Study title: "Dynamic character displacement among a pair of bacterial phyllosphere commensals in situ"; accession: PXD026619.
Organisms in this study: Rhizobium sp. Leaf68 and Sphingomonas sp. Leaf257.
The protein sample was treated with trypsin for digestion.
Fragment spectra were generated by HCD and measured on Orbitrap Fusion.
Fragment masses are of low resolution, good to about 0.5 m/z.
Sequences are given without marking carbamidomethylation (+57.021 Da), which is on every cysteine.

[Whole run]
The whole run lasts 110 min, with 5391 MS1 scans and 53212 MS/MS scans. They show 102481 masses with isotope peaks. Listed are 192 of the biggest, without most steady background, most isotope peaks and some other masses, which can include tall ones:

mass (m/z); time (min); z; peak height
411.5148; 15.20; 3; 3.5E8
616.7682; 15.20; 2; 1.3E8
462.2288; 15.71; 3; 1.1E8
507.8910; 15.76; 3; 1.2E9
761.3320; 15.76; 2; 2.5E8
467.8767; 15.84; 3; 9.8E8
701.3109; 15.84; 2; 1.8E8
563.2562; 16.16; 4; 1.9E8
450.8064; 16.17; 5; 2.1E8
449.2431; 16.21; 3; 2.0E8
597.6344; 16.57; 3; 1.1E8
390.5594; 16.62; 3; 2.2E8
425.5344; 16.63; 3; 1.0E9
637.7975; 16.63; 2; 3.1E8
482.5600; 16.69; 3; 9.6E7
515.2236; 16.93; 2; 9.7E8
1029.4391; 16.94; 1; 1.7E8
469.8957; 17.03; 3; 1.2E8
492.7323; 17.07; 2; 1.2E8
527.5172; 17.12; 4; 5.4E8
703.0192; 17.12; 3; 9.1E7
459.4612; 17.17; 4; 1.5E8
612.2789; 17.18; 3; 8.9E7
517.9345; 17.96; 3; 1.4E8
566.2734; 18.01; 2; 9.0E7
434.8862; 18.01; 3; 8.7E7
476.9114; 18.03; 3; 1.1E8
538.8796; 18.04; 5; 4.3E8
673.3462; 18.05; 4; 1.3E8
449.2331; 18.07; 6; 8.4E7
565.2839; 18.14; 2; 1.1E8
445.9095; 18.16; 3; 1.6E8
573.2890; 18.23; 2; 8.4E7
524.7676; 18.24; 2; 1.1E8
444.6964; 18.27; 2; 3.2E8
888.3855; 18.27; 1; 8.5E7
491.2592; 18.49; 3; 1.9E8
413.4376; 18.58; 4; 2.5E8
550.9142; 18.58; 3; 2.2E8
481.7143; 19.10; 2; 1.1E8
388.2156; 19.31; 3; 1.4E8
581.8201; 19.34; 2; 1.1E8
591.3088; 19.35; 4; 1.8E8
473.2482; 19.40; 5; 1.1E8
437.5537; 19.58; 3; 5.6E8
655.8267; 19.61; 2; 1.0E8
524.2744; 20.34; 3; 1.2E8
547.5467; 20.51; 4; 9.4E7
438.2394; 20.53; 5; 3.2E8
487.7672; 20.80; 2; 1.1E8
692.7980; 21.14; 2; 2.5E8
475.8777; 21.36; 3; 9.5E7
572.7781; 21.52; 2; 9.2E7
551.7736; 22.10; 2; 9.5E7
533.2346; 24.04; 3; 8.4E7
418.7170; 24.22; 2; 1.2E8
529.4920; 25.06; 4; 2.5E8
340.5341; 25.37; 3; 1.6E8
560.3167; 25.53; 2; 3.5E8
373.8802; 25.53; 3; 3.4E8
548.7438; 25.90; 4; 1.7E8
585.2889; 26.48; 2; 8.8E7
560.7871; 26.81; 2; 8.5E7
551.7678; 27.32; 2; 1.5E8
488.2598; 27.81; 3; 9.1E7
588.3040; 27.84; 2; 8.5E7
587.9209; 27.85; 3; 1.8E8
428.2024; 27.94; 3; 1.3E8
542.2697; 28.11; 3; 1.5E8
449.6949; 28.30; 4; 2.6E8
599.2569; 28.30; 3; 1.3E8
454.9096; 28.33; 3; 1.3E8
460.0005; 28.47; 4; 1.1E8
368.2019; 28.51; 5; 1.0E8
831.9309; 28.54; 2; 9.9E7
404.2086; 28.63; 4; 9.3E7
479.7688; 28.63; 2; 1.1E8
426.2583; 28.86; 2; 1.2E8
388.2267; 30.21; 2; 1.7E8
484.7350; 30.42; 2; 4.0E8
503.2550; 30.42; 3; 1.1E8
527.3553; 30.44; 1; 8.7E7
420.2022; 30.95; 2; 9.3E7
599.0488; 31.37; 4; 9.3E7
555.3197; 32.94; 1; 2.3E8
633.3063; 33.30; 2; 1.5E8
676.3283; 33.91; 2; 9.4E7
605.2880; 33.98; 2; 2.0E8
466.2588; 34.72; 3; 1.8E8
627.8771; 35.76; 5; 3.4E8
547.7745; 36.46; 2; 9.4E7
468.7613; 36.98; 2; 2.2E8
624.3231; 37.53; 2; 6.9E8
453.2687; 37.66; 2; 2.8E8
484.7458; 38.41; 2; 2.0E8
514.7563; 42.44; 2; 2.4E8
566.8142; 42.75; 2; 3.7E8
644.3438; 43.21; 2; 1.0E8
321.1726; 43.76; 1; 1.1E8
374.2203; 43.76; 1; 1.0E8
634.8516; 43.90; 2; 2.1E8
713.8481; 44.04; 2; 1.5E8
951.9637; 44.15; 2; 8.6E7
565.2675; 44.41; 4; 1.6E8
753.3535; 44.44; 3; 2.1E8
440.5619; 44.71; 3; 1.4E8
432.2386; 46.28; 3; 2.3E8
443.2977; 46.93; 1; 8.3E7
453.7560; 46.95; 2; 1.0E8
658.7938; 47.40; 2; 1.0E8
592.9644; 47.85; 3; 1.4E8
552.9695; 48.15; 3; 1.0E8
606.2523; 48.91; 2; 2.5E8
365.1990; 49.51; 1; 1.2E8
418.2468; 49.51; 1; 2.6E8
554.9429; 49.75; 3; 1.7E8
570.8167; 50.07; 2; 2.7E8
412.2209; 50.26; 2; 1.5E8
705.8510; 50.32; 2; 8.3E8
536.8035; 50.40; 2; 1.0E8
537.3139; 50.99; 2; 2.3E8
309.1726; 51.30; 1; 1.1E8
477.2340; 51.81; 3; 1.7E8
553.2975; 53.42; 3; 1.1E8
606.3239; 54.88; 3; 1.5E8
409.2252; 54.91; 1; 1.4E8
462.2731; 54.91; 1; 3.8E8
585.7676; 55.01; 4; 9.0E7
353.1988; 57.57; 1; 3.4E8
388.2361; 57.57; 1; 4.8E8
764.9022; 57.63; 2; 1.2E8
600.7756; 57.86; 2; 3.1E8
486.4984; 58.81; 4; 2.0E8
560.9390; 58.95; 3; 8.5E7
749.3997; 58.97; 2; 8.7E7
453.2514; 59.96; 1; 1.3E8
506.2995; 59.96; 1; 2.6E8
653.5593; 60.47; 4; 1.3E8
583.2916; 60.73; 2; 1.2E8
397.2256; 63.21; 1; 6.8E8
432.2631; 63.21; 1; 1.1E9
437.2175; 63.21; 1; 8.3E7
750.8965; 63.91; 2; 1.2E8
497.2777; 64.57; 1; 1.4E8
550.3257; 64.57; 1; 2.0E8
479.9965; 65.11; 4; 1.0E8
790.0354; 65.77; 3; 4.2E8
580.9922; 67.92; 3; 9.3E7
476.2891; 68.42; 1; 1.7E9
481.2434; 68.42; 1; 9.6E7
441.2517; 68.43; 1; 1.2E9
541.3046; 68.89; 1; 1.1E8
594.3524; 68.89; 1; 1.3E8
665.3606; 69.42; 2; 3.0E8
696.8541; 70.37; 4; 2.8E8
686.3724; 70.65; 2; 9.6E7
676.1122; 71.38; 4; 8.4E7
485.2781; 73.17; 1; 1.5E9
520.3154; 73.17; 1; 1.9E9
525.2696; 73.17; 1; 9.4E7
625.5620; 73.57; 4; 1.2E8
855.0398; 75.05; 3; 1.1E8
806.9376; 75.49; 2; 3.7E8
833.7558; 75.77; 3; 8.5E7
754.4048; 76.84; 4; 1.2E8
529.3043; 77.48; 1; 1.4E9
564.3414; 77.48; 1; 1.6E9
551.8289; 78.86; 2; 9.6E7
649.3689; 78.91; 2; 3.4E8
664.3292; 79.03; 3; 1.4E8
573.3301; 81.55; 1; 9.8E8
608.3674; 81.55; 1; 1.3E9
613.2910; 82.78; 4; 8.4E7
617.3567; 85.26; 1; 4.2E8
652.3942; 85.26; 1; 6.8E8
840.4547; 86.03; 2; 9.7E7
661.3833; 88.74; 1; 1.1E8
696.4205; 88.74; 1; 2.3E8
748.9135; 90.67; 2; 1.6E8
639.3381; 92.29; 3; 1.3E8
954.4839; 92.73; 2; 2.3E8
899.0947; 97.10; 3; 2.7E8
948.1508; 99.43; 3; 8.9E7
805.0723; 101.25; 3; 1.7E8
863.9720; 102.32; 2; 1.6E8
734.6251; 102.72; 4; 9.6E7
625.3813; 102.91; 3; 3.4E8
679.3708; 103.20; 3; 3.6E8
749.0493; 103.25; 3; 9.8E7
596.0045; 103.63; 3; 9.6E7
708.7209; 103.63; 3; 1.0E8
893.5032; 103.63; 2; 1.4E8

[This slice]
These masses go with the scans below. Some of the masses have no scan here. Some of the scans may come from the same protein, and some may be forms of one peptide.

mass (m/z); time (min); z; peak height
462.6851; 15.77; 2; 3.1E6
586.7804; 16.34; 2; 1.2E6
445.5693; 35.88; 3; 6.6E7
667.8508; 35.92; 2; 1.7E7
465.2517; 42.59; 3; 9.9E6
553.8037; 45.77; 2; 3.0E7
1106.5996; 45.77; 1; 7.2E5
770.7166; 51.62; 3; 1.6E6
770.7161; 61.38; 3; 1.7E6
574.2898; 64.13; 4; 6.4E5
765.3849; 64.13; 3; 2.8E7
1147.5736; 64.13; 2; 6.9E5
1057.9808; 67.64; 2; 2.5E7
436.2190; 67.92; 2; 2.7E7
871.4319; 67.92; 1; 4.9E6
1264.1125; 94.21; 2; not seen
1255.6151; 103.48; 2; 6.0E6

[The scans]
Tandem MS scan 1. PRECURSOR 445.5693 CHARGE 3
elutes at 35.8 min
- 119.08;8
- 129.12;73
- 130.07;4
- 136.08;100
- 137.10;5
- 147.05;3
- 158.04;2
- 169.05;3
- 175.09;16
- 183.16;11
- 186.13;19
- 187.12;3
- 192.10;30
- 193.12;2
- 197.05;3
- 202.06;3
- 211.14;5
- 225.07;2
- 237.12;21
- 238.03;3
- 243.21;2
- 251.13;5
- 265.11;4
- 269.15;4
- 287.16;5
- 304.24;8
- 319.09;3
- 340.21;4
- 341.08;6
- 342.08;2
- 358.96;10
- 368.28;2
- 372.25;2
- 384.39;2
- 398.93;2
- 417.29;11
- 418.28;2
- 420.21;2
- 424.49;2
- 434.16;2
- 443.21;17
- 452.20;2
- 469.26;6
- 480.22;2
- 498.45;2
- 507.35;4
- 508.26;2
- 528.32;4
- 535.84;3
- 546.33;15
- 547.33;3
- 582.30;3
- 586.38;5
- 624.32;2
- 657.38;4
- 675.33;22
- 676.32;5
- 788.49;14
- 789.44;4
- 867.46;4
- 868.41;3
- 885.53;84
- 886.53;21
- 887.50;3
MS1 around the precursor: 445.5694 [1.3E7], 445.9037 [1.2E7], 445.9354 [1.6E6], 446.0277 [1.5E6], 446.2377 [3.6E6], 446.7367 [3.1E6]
Match: YTGKPLEEIER
Match confidence: 0.99
Alternatives: none
Fragment annotation: y(1) 175.09, y(2) 304.24, y(3) 417.29, y(4) 546.33, y(5) 675.33, y(6) 788.49, y(7) 885.53, y(7)^2 443.21, y(9)^2 535.84, y(10)^2 586.38, y(2)-NH3 287.16, y(4)-H2O 528.32, y(5)-H2O 657.38, y(7)-H2O 867.46, a(2) 237.12, Imm-Y 136.08, y(3) isotope 418.28, y(5) isotope 676.32, y(7) isotope 886.53

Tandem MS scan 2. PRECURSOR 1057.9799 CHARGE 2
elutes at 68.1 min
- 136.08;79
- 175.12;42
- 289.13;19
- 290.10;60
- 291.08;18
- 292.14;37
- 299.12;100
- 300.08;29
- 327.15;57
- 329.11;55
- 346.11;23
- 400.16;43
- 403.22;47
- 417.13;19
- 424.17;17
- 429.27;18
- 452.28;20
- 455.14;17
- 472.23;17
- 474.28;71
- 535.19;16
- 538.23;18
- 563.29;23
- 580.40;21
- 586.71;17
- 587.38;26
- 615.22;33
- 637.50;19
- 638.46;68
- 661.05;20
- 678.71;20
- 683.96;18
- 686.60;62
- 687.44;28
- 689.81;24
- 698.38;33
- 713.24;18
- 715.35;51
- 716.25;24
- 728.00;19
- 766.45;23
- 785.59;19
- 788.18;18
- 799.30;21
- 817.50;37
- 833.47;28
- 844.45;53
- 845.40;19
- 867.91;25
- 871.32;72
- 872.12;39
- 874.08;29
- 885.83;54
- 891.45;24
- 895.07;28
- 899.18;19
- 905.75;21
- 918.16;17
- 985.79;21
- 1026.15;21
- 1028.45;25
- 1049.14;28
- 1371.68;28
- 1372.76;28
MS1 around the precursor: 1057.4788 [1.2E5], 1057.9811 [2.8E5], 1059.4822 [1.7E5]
Match: unknown

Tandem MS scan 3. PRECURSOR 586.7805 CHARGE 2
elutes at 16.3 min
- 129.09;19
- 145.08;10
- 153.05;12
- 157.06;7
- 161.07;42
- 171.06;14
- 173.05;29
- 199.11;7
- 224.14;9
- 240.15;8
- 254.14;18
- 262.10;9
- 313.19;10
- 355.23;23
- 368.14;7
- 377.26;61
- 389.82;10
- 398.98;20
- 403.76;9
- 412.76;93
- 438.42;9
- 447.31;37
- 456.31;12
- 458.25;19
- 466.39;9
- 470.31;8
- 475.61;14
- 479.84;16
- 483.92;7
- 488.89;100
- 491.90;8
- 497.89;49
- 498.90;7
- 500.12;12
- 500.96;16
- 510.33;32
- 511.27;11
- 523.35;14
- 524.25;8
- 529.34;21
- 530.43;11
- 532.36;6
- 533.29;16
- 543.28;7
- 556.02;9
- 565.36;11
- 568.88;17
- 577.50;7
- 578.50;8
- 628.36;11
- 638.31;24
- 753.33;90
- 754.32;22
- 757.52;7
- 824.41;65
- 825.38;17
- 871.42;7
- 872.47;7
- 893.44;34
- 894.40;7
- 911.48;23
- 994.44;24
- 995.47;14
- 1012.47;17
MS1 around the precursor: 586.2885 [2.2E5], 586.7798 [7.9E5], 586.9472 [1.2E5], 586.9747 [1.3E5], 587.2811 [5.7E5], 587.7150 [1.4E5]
Match: RPTPADDASTAA
Match confidence: 0.99
Alternatives: none
Fragment annotation: y(2) 161.07, y(3) 262.10, b(2) 254.14, b(3) 355.23, b(5) 523.35, b(6) 638.31, b(7) 753.33, b(7)^2 377.26, b(8) 824.41, b(8)^2 412.76, b(9) 911.48, b(10) 1012.47, b(7)-H2O^2 368.14, b(9)-H2O 893.44, b(10)-H2O 994.44, a(1) 129.09, b(7) isotope 754.32, b(8) isotope 825.38

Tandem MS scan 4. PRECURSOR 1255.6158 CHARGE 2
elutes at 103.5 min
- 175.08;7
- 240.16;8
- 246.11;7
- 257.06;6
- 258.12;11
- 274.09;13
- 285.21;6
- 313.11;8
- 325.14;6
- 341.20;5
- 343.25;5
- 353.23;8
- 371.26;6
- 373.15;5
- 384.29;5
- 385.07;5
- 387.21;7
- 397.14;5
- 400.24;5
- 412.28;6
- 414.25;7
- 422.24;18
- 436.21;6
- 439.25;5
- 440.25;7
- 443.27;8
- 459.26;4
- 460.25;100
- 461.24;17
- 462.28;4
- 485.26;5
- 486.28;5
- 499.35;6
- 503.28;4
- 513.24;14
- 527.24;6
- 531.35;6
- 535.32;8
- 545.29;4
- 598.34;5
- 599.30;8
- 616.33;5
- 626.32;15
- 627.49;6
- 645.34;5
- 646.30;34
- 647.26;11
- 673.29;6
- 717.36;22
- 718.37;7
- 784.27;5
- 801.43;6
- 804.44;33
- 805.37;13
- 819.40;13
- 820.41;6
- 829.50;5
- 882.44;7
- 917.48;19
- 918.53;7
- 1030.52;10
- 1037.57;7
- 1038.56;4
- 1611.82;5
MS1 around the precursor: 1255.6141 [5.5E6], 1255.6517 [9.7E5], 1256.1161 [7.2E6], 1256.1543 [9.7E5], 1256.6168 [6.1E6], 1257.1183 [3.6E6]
Match: VGTLCIGQAASMGSFLLSAGEPGMR
Match confidence: 0.90
Alternatives: none
Fragment annotation: y(1) 175.08, y(4) 460.25, y(6) 646.30, y(7) 717.36, y(8) 804.44, y(9) 917.48, y(10) 1030.52, b(3) 258.12, b(4) 371.26, b(5) 531.35, b(8) 829.50, y(4)-NH3 443.27, b(3)-H2O 240.16, b(4)-H2O 353.23, b(5)-H2O 513.24, b(6)-H2O 626.32, b(9)-H2O 882.44, a(4) 343.25, a(5) 503.28, a(6) 616.33, a(7) 673.29, a(8) 801.43, y(4) isotope 461.24, b(6)-H2O isotope 627.49, y(6) isotope 647.26, y(7) isotope 718.37, y(8) isotope 805.37, y(9) isotope 918.53

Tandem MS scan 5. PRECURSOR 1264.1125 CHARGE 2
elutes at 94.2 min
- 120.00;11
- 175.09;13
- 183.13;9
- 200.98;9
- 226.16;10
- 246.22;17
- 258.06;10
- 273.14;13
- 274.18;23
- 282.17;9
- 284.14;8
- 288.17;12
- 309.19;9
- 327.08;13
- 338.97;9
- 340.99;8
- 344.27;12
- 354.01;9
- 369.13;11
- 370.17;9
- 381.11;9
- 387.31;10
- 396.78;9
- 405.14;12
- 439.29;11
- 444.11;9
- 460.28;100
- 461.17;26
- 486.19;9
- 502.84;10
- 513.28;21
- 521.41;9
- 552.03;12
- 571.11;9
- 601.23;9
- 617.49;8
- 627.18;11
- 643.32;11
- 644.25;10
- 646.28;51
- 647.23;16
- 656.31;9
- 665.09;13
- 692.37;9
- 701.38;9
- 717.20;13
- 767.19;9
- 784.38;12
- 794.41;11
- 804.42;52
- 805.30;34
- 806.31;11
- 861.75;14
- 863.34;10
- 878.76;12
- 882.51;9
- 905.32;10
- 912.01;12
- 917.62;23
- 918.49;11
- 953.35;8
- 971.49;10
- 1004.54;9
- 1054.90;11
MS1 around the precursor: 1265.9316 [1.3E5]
Match: VGTLCIGQAASM(ox)GSFLLSAGEPGMR at M+1
Match confidence: 0.90
Alternatives: none
Fragment annotation: y(1) 175.09, y(4) 460.28, y(6) 646.28, y(7) 717.20, y(8) 804.42, b(3) 258.06, b(7) 701.38, b(10) 971.49, y(2)-H2O 288.17, b(5)-H2O 513.28, b(9)-H2O 882.51, Imm-F 120.00, y(4) isotope 461.17, y(6) isotope 647.23, y(8) isotope 805.30

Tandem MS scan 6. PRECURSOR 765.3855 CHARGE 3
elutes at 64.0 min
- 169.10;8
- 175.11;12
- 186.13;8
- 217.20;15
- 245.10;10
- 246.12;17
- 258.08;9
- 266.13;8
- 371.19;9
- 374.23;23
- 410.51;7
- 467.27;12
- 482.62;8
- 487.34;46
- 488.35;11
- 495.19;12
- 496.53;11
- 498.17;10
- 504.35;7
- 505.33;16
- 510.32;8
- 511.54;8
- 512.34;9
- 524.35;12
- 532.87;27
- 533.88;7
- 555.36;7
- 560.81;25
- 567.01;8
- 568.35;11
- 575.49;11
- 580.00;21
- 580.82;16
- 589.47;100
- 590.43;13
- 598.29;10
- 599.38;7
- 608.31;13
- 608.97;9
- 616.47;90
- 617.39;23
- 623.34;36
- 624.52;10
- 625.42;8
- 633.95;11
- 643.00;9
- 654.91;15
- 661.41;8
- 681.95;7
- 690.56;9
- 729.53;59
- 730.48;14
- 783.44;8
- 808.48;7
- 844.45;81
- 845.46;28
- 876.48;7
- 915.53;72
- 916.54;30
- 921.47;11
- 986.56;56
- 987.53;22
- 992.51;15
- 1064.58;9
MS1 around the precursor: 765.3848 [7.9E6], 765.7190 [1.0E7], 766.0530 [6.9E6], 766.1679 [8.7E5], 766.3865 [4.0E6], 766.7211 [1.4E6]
Match: IMIHQPSGGAQGMAADIEIQAR
Match confidence: 0.99
Alternatives: none
Fragment annotation: y(1) 175.11, y(2) 246.12, y(3) 374.23, y(4) 487.34, y(5) 616.47, y(6) 729.53, y(7) 844.45, y(8) 915.53, y(9) 986.56, b(2) 245.10, b(4) 495.19, b(5) 623.34, b(9) 921.47, b(10) 992.51, b(11)^2 560.81, b(12)^2 589.47, b(13)^2 654.91, b(14)^2 690.56, b(16)^2 783.44, y(12)-H2O^2 643.00, a(2) 217.20, a(4) 467.27, y(4) isotope 488.35, y(5) isotope 617.39, b(5) isotope 624.52, y(6) isotope 730.48, y(7) isotope 845.46, y(8) isotope 916.54, y(9) isotope 987.53

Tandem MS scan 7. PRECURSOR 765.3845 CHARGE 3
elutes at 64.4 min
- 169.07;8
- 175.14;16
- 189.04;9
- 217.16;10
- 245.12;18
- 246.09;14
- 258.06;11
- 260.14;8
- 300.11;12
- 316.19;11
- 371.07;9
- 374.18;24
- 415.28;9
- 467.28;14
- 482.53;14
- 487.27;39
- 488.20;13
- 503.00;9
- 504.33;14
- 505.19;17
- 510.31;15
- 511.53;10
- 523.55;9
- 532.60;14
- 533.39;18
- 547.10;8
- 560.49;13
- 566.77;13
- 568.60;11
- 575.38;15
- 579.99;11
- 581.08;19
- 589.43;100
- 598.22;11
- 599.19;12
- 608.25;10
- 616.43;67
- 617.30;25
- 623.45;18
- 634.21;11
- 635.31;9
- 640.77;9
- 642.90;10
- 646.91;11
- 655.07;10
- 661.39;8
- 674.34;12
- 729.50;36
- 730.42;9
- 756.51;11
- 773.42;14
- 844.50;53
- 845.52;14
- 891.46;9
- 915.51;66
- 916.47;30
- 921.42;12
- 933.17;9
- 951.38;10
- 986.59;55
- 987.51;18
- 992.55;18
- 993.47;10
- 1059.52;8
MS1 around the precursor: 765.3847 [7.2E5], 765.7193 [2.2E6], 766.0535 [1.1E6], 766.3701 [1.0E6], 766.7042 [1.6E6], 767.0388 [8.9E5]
The same precursor as scan 6 and at about the same time. Shared peaks include scan 6's y(1), y(3), y(4), y(5), y(6), y(7), y(8) and y(9).
Match: IMIHQPSGGAQGMAADIEIQAR
Match confidence: 0.99
Alternatives: none
Fragment annotation: y(1) 175.14, y(3) 374.18, y(4) 487.27, y(5) 616.43, y(6) 729.50, y(7) 844.50, y(8) 915.51, y(9) 986.59, b(2) 245.12, b(5) 623.45, b(9) 921.42, b(10) 992.55, b(12)^2 589.43, b(13)^2 655.07, a(2) 217.16, a(4) 467.28, y(4) isotope 488.20, y(5) isotope 617.30, y(6) isotope 730.42, y(7) isotope 845.52, y(8) isotope 916.47, y(9) isotope 987.51, b(10) isotope 993.47

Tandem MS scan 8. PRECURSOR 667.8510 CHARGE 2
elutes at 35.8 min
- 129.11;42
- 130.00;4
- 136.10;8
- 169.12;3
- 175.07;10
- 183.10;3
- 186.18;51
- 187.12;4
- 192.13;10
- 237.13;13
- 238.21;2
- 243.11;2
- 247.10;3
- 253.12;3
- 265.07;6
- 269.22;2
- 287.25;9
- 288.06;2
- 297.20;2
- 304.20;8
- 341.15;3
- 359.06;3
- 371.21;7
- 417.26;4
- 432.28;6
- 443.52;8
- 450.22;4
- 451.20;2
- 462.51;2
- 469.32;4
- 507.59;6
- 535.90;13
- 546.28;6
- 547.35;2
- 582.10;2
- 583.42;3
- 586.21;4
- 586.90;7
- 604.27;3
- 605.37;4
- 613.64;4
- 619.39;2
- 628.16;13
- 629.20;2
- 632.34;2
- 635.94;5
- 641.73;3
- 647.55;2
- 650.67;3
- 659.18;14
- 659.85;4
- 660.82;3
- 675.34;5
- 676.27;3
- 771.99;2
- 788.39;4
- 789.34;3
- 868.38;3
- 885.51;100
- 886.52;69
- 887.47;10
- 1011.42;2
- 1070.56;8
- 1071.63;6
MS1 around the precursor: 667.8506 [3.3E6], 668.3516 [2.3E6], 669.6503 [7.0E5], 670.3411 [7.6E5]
Same neutral mass as scan 1, in a different charge state and at about the same time. Shared peaks include that scan's y(1), y(3), y(4), y(5), y(6), y(7) and y(9)^2.
Match: YTGKPLEEIER
Match confidence: 0.99
Alternatives: none
Fragment annotation: y(1) 175.07, y(3) 417.26, y(4) 546.28, y(5) 675.34, y(6) 788.39, y(7) 885.51, y(9) 1070.56, y(9)^2 535.90, b(2) 265.07, b(4) 450.22, y(2)-NH3 287.25, y(7)-NH3 868.38, b(2)-H2O 247.10, b(4)-H2O 432.28, a(2) 237.13, a(6) 632.34, y(2) or b(3)-H2O 304.20, precursor-H2O^2 659.18, y(7) isotope 886.52, y(9) isotope 1071.63

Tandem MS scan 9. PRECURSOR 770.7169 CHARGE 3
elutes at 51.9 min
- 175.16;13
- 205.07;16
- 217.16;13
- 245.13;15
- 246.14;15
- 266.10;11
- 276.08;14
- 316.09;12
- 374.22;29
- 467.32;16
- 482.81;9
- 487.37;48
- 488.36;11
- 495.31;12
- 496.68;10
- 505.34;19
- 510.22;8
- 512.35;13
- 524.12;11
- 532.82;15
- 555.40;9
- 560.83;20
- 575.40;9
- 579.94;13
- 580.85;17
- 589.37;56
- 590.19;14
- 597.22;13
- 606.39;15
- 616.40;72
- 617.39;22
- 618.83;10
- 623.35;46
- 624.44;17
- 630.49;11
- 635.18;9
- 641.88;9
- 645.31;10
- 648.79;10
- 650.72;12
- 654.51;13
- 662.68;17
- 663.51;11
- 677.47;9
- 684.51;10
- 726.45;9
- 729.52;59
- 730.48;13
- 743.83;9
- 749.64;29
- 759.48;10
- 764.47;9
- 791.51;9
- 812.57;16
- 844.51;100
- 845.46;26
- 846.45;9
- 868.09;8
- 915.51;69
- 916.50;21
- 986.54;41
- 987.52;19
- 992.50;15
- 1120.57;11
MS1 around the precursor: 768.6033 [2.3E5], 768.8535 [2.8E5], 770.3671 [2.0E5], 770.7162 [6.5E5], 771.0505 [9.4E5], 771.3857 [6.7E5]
Against scan 6, this peptide measures about 15.99 Da heavier. Recurring here: that scan's y(2), y(3), y(4), y(5), y(6), y(7), y(8) and y(9). Shifted by that mass, divided by the ion's charge: scan 6's b(16)^2 to 791.51.
Match: IMIHQPSGGAQGM(ox)AADIEIQAR
Match confidence: 0.99
Alternatives: none
Fragment annotation: y(1) 175.16, y(2) 246.14, y(3) 374.22, y(4) 487.37, y(5) 616.40, y(6) 729.52, y(7) 844.51, y(8) 915.51, y(9) 986.54, b(2) 245.13, b(4) 495.31, b(5) 623.35, b(10) 992.50, b(11) 1120.57, b(11)^2 560.83, b(12)^2 589.37, b(16)^2 791.51, a(2) 217.16, a(4) 467.32, y(4) isotope 488.36, y(5) isotope 617.39, b(5) isotope 624.44, y(6) isotope 730.48, y(7) isotope 845.46, y(8) isotope 916.50, y(9) isotope 987.52

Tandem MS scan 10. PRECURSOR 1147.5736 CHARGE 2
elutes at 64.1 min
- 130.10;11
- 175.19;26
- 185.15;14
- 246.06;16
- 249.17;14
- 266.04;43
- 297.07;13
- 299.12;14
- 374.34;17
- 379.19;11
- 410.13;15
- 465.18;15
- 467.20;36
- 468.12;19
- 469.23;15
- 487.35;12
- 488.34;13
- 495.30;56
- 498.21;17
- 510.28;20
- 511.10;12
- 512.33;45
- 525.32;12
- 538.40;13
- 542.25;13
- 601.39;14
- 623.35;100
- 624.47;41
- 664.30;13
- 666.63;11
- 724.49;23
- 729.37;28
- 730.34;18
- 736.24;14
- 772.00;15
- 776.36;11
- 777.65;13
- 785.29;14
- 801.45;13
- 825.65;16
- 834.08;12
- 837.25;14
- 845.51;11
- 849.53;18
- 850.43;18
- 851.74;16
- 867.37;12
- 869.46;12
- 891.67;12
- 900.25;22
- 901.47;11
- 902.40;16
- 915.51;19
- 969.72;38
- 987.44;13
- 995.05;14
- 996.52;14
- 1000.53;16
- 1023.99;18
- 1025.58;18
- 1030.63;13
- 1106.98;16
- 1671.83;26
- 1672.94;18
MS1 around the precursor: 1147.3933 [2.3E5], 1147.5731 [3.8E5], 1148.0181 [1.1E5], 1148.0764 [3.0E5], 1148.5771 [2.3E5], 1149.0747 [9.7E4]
The same neutral mass as scan 7, at another charge and at about the same time. Recurring here: scan 7's b(5), y(1), y(3), y(4), y(6) and y(8).
Match: IMIHQPSGGAQGMAADIEIQAR
Match confidence: 0.90
Alternatives: none
Fragment annotation: y(1) 175.19, y(2) 246.06, y(3) 374.34, y(4) 487.35, y(6) 729.37, y(8) 915.51, y(17) 1671.83, y(20)^2 1025.58, b(4) 495.30, b(5) 623.35, b(5) isotope 624.47, y(17) isotope 1672.94

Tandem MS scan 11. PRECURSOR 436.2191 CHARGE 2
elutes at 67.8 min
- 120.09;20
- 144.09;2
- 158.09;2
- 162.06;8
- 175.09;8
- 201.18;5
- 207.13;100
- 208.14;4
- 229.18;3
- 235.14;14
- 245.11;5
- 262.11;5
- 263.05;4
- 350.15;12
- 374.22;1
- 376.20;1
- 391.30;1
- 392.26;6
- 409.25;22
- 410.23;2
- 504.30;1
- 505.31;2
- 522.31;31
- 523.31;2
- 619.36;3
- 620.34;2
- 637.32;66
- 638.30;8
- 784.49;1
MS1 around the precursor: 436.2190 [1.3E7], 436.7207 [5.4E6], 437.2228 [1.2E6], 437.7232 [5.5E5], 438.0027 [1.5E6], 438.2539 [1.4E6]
Match: SFDIFSR
Match confidence: 0.99
Alternatives: none
Fragment annotation: y(1) 175.09, y(2) 262.11, y(3) 409.25, y(4) 522.31, y(5) 637.32, b(2) 235.14, b(3) 350.15, y(1)-NH3 158.09, y(2)-NH3 245.11, y(3)-NH3 392.26, y(4)-H2O 504.30, y(4)-NH3 505.31, y(5)-H2O 619.36, a(2) 207.13, Imm-F 120.09, y(3) isotope 410.23, y(4) isotope 523.31, y(5) isotope 638.30

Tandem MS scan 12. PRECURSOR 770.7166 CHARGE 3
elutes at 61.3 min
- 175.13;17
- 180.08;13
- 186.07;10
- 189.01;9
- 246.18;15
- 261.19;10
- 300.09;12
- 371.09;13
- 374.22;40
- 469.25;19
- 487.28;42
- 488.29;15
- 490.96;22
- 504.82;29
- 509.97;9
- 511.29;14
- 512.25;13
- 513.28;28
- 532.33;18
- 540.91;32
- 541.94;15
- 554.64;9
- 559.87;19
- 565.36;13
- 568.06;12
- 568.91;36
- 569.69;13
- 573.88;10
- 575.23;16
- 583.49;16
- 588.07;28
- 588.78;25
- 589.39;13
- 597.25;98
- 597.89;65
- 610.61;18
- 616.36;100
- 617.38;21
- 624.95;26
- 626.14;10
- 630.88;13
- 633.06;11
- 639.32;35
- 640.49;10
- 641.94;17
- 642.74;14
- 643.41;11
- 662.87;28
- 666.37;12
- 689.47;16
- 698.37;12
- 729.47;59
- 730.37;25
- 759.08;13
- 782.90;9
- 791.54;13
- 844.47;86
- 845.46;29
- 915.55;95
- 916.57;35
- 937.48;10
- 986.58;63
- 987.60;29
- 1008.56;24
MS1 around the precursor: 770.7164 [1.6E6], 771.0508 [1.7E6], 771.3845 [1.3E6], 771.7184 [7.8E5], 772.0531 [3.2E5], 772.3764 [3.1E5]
The same precursor as scan 9, but 9 min later. A modification may sit on another residue here, which would move the fragments between the two sites. The peaks in common include that scan's y(1), y(2), y(4), y(5), y(6), y(7), y(8) and y(9).
Match: IM(ox)IHQPSGGAQGMAADIEIQAR
Match confidence: 0.99
Alternatives: none
Fragment annotation: y(1) 175.13, y(2) 246.18, y(4) 487.28, y(5) 616.36, y(6) 729.47, y(7) 844.47, y(8) 915.55, y(9) 986.58, y(11)^2 588.07, b(2) 261.19, b(4) 511.29, b(5) 639.32, b(9) 937.48, b(10) 1008.56, b(10)^2 504.82, b(11)^2 568.91, b(12)^2 597.25, b(13)^2 662.87, b(14)^2 698.37, b(16)^2 791.54, b(14)-H2O^2 689.47, y(3) or b(3) 374.22, b(9)^2 or y(4)-H2O 469.25, y(4) isotope 488.29, y(5) isotope 617.38, b(5) isotope 640.49, y(6) isotope 730.37, y(7) isotope 845.46, y(8) isotope 916.57, y(9) isotope 987.60

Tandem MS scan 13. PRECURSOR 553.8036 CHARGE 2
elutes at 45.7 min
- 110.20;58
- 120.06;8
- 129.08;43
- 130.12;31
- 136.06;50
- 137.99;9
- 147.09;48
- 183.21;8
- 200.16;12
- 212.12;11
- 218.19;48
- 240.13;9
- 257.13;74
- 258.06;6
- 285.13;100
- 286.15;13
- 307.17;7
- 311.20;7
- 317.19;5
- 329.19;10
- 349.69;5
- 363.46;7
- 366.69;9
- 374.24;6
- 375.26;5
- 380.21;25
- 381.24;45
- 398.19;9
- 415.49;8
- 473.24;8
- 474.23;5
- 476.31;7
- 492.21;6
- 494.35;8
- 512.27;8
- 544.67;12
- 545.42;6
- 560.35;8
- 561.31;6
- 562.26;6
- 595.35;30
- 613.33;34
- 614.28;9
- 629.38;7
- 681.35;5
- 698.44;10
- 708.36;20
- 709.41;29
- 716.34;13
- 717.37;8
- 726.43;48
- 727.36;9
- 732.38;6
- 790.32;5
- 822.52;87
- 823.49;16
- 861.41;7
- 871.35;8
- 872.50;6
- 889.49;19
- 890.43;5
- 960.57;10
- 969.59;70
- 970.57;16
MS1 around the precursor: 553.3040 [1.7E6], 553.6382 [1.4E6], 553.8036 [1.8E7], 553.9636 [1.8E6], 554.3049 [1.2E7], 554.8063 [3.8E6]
Match: HFLNTLYAK
Match confidence: 0.99
Alternatives: none
Fragment annotation: y(1) 147.09, y(2) 218.19, y(3) 381.24, y(4) 494.35, y(6) 709.41, y(7) 822.52, y(8) 969.59, b(2) 285.13, b(3) 398.19, b(4) 512.27, b(5) 613.33, b(5)^2 307.17, b(6) 726.43, b(7) 889.49, b(8) 960.57, y(1)-H2O 129.08, y(2)-H2O 200.16, b(3)-H2O 380.21, b(6)-H2O 708.36, a(2) 257.13, a(6) 698.44, a(7) 861.41, y(5) or b(5)-H2O 595.35, precursor-H2O^2 544.67, Imm-F 120.06, Imm-Y 136.06, b(5) isotope 614.28, b(6) isotope 727.36, y(7) isotope 823.49, b(7) isotope 890.43, y(8) isotope 970.57

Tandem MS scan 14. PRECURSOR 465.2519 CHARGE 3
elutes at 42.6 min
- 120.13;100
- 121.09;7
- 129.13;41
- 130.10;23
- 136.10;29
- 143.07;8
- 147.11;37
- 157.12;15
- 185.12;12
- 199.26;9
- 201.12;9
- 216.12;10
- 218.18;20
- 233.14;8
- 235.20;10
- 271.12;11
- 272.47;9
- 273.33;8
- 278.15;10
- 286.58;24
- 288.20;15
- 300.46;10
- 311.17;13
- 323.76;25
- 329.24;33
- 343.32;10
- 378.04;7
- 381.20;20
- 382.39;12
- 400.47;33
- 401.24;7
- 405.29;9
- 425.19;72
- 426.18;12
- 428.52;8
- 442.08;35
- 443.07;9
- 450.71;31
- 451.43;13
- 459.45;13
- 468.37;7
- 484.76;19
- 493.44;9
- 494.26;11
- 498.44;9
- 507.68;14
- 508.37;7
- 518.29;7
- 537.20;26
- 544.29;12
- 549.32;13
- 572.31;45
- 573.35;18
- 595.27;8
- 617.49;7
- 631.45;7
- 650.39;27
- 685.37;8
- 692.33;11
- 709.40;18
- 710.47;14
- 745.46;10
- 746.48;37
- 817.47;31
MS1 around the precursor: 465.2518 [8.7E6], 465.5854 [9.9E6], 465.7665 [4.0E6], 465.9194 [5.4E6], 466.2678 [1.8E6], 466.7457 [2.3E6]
Compared with scan 13, this peptide measures about 287.14 Da heavier. Recurring here: scan 13's y(1), y(2), y(3), y(4) and y(6). Moved by the same mass, divided by the ion's charge: scan 13's b(2) to 572.31 (b(4) here), b(3) to 685.37 (b(5) here), b(5)^2 to 450.71 (b(7)^2 here).
Match: MRHFLNTLYAK
Match confidence: 0.99
Alternatives: none
Fragment annotation: y(1) 147.11, y(2) 218.18, y(3) 381.20, y(4) 494.26, y(5) 595.27, y(6) 709.40, b(2) 288.20, b(3) 425.19, b(4) 572.31, b(5) 685.37, b(5)^2 343.32, b(6)^2 400.47, b(7)^2 450.71, y(1)-H2O 129.13, y(2)-NH3 201.12, y(6)-NH3 692.33, b(2)-NH3 271.12, b(8)-H2O^2 498.44, a(4) 544.29, precursor-H2O^3 459.45, Imm-F 120.13, Imm-Y 136.10, b(3) isotope 426.18, b(4) isotope 573.35

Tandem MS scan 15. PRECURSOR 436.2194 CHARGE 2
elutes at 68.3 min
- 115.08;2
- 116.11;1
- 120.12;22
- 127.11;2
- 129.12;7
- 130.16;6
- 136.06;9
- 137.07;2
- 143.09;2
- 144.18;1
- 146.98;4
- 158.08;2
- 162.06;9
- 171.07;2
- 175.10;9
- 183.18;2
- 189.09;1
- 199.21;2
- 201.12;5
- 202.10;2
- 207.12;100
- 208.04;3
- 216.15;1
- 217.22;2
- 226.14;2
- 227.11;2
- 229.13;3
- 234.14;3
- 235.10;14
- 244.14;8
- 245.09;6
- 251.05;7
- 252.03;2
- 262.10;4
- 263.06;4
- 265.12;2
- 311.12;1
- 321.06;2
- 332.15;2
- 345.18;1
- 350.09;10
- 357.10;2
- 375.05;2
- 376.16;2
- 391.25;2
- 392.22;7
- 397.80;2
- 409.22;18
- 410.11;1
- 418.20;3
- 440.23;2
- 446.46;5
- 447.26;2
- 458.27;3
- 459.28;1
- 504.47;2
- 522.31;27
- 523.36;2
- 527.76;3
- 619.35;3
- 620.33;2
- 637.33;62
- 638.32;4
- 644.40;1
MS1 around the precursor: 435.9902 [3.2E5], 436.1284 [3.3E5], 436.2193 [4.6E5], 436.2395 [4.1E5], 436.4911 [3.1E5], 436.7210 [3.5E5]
Same precursor as scan 11 and at about the same time. The peaks in common include scan 11's b(2), b(3), y(1), y(2), y(3), y(4) and y(5).
Match: SFDIFSR
Match confidence: 0.99
Alternatives: none
Fragment annotation: y(1) 175.10, y(2) 262.10, y(3) 409.22, y(4) 522.31, y(5) 637.33, b(2) 235.10, b(3) 350.09, y(2)-H2O 244.14, y(3)-NH3 392.22, y(5)-H2O 619.35, b(2)-H2O 217.22, a(2) 207.12, Imm-F 120.12, y(3) isotope 410.11, y(4) isotope 523.36, y(5) isotope 638.32

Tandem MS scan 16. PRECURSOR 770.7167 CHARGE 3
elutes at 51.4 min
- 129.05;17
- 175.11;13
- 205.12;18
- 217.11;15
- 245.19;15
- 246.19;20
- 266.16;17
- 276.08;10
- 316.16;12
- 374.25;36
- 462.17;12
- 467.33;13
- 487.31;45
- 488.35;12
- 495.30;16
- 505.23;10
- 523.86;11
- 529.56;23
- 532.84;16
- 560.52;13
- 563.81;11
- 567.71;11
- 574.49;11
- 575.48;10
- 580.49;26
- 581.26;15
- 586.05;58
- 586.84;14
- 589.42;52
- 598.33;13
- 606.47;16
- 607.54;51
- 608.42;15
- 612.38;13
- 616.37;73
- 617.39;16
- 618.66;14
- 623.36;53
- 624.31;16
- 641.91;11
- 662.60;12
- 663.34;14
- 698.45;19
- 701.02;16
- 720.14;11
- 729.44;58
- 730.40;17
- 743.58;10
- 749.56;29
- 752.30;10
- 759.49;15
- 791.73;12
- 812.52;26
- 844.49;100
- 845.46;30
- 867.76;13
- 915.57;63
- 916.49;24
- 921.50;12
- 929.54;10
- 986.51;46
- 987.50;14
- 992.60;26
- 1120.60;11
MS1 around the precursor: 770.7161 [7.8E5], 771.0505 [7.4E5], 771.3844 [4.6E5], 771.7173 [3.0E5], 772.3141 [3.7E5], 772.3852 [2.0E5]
The same precursor as scan 12, but 10 min earlier. A modification may sit on another residue here, which would move the fragments between the two sites. Recurring here: scan 12's y(1), y(2), y(4), y(5), y(6), y(7), y(8) and y(9).
Match: IMIHQPSGGAQGM(ox)AADIEIQAR
Match confidence: 0.99
Alternatives: none
Fragment annotation: y(1) 175.11, y(2) 246.19, y(3) 374.25, y(4) 487.31, y(5) 616.37, y(6) 729.44, y(7) 844.49, y(8) 915.57, y(9) 986.51, y(15)^2 752.30, b(2) 245.19, b(4) 495.30, b(5) 623.36, b(9) 921.50, b(10) 992.60, b(11) 1120.60, b(12)^2 589.42, b(14)^2 698.45, b(16)^2 791.73, y(5)-H2O 598.33, b(12)-H2O^2 580.49, a(2) 217.11, a(4) 467.33, y(4) isotope 488.35, y(5) isotope 617.39, b(5) isotope 624.31, y(6) isotope 730.40, y(7) isotope 845.46, y(8) isotope 916.49, y(9) isotope 987.50

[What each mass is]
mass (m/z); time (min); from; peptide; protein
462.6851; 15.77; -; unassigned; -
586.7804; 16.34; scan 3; RPTPADDASTAA; clpP
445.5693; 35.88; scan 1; YTGKPLEEIER; clpP
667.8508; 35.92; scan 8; YTGKPLEEIER; clpP
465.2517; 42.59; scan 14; MRHFLNTLYAK; clpP
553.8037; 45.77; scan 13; HFLNTLYAK; clpP
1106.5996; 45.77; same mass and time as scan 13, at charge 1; HFLNTLYAK; clpP
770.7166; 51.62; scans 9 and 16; IMIHQPSGGAQGM(ox)AADIEIQAR; clpP
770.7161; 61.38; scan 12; IM(ox)IHQPSGGAQGMAADIEIQAR; clpP
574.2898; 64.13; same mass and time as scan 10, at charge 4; IMIHQPSGGAQGMAADIEIQAR; clpP
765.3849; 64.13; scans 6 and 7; IMIHQPSGGAQGMAADIEIQAR; clpP
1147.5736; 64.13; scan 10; IMIHQPSGGAQGMAADIEIQAR; clpP
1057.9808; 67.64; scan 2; unassigned; -
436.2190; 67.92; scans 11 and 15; SFDIFSR; clpP
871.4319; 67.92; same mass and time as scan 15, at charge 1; SFDIFSR; clpP
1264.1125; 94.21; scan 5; VGTLCIGQAASM(ox)GSFLLSAGEPGMR at M+1; clpP
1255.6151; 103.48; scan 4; VGTLCIGQAASMGSFLLSAGEPGMR; clpP

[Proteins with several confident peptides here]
- Scans 1, 3, 4, 5, 6, 7, 8, 9, 10, 11, 12, 13, 14, 15 and 16: 7 peptides of ATP-dependent Clp protease proteolytic subunit (clpP, A0A147JBZ9, Sphingomonas sanguinis). These scans cover residues 42-48, 113-137, 145-166, 171-192 and 218-229 of its 229 residues.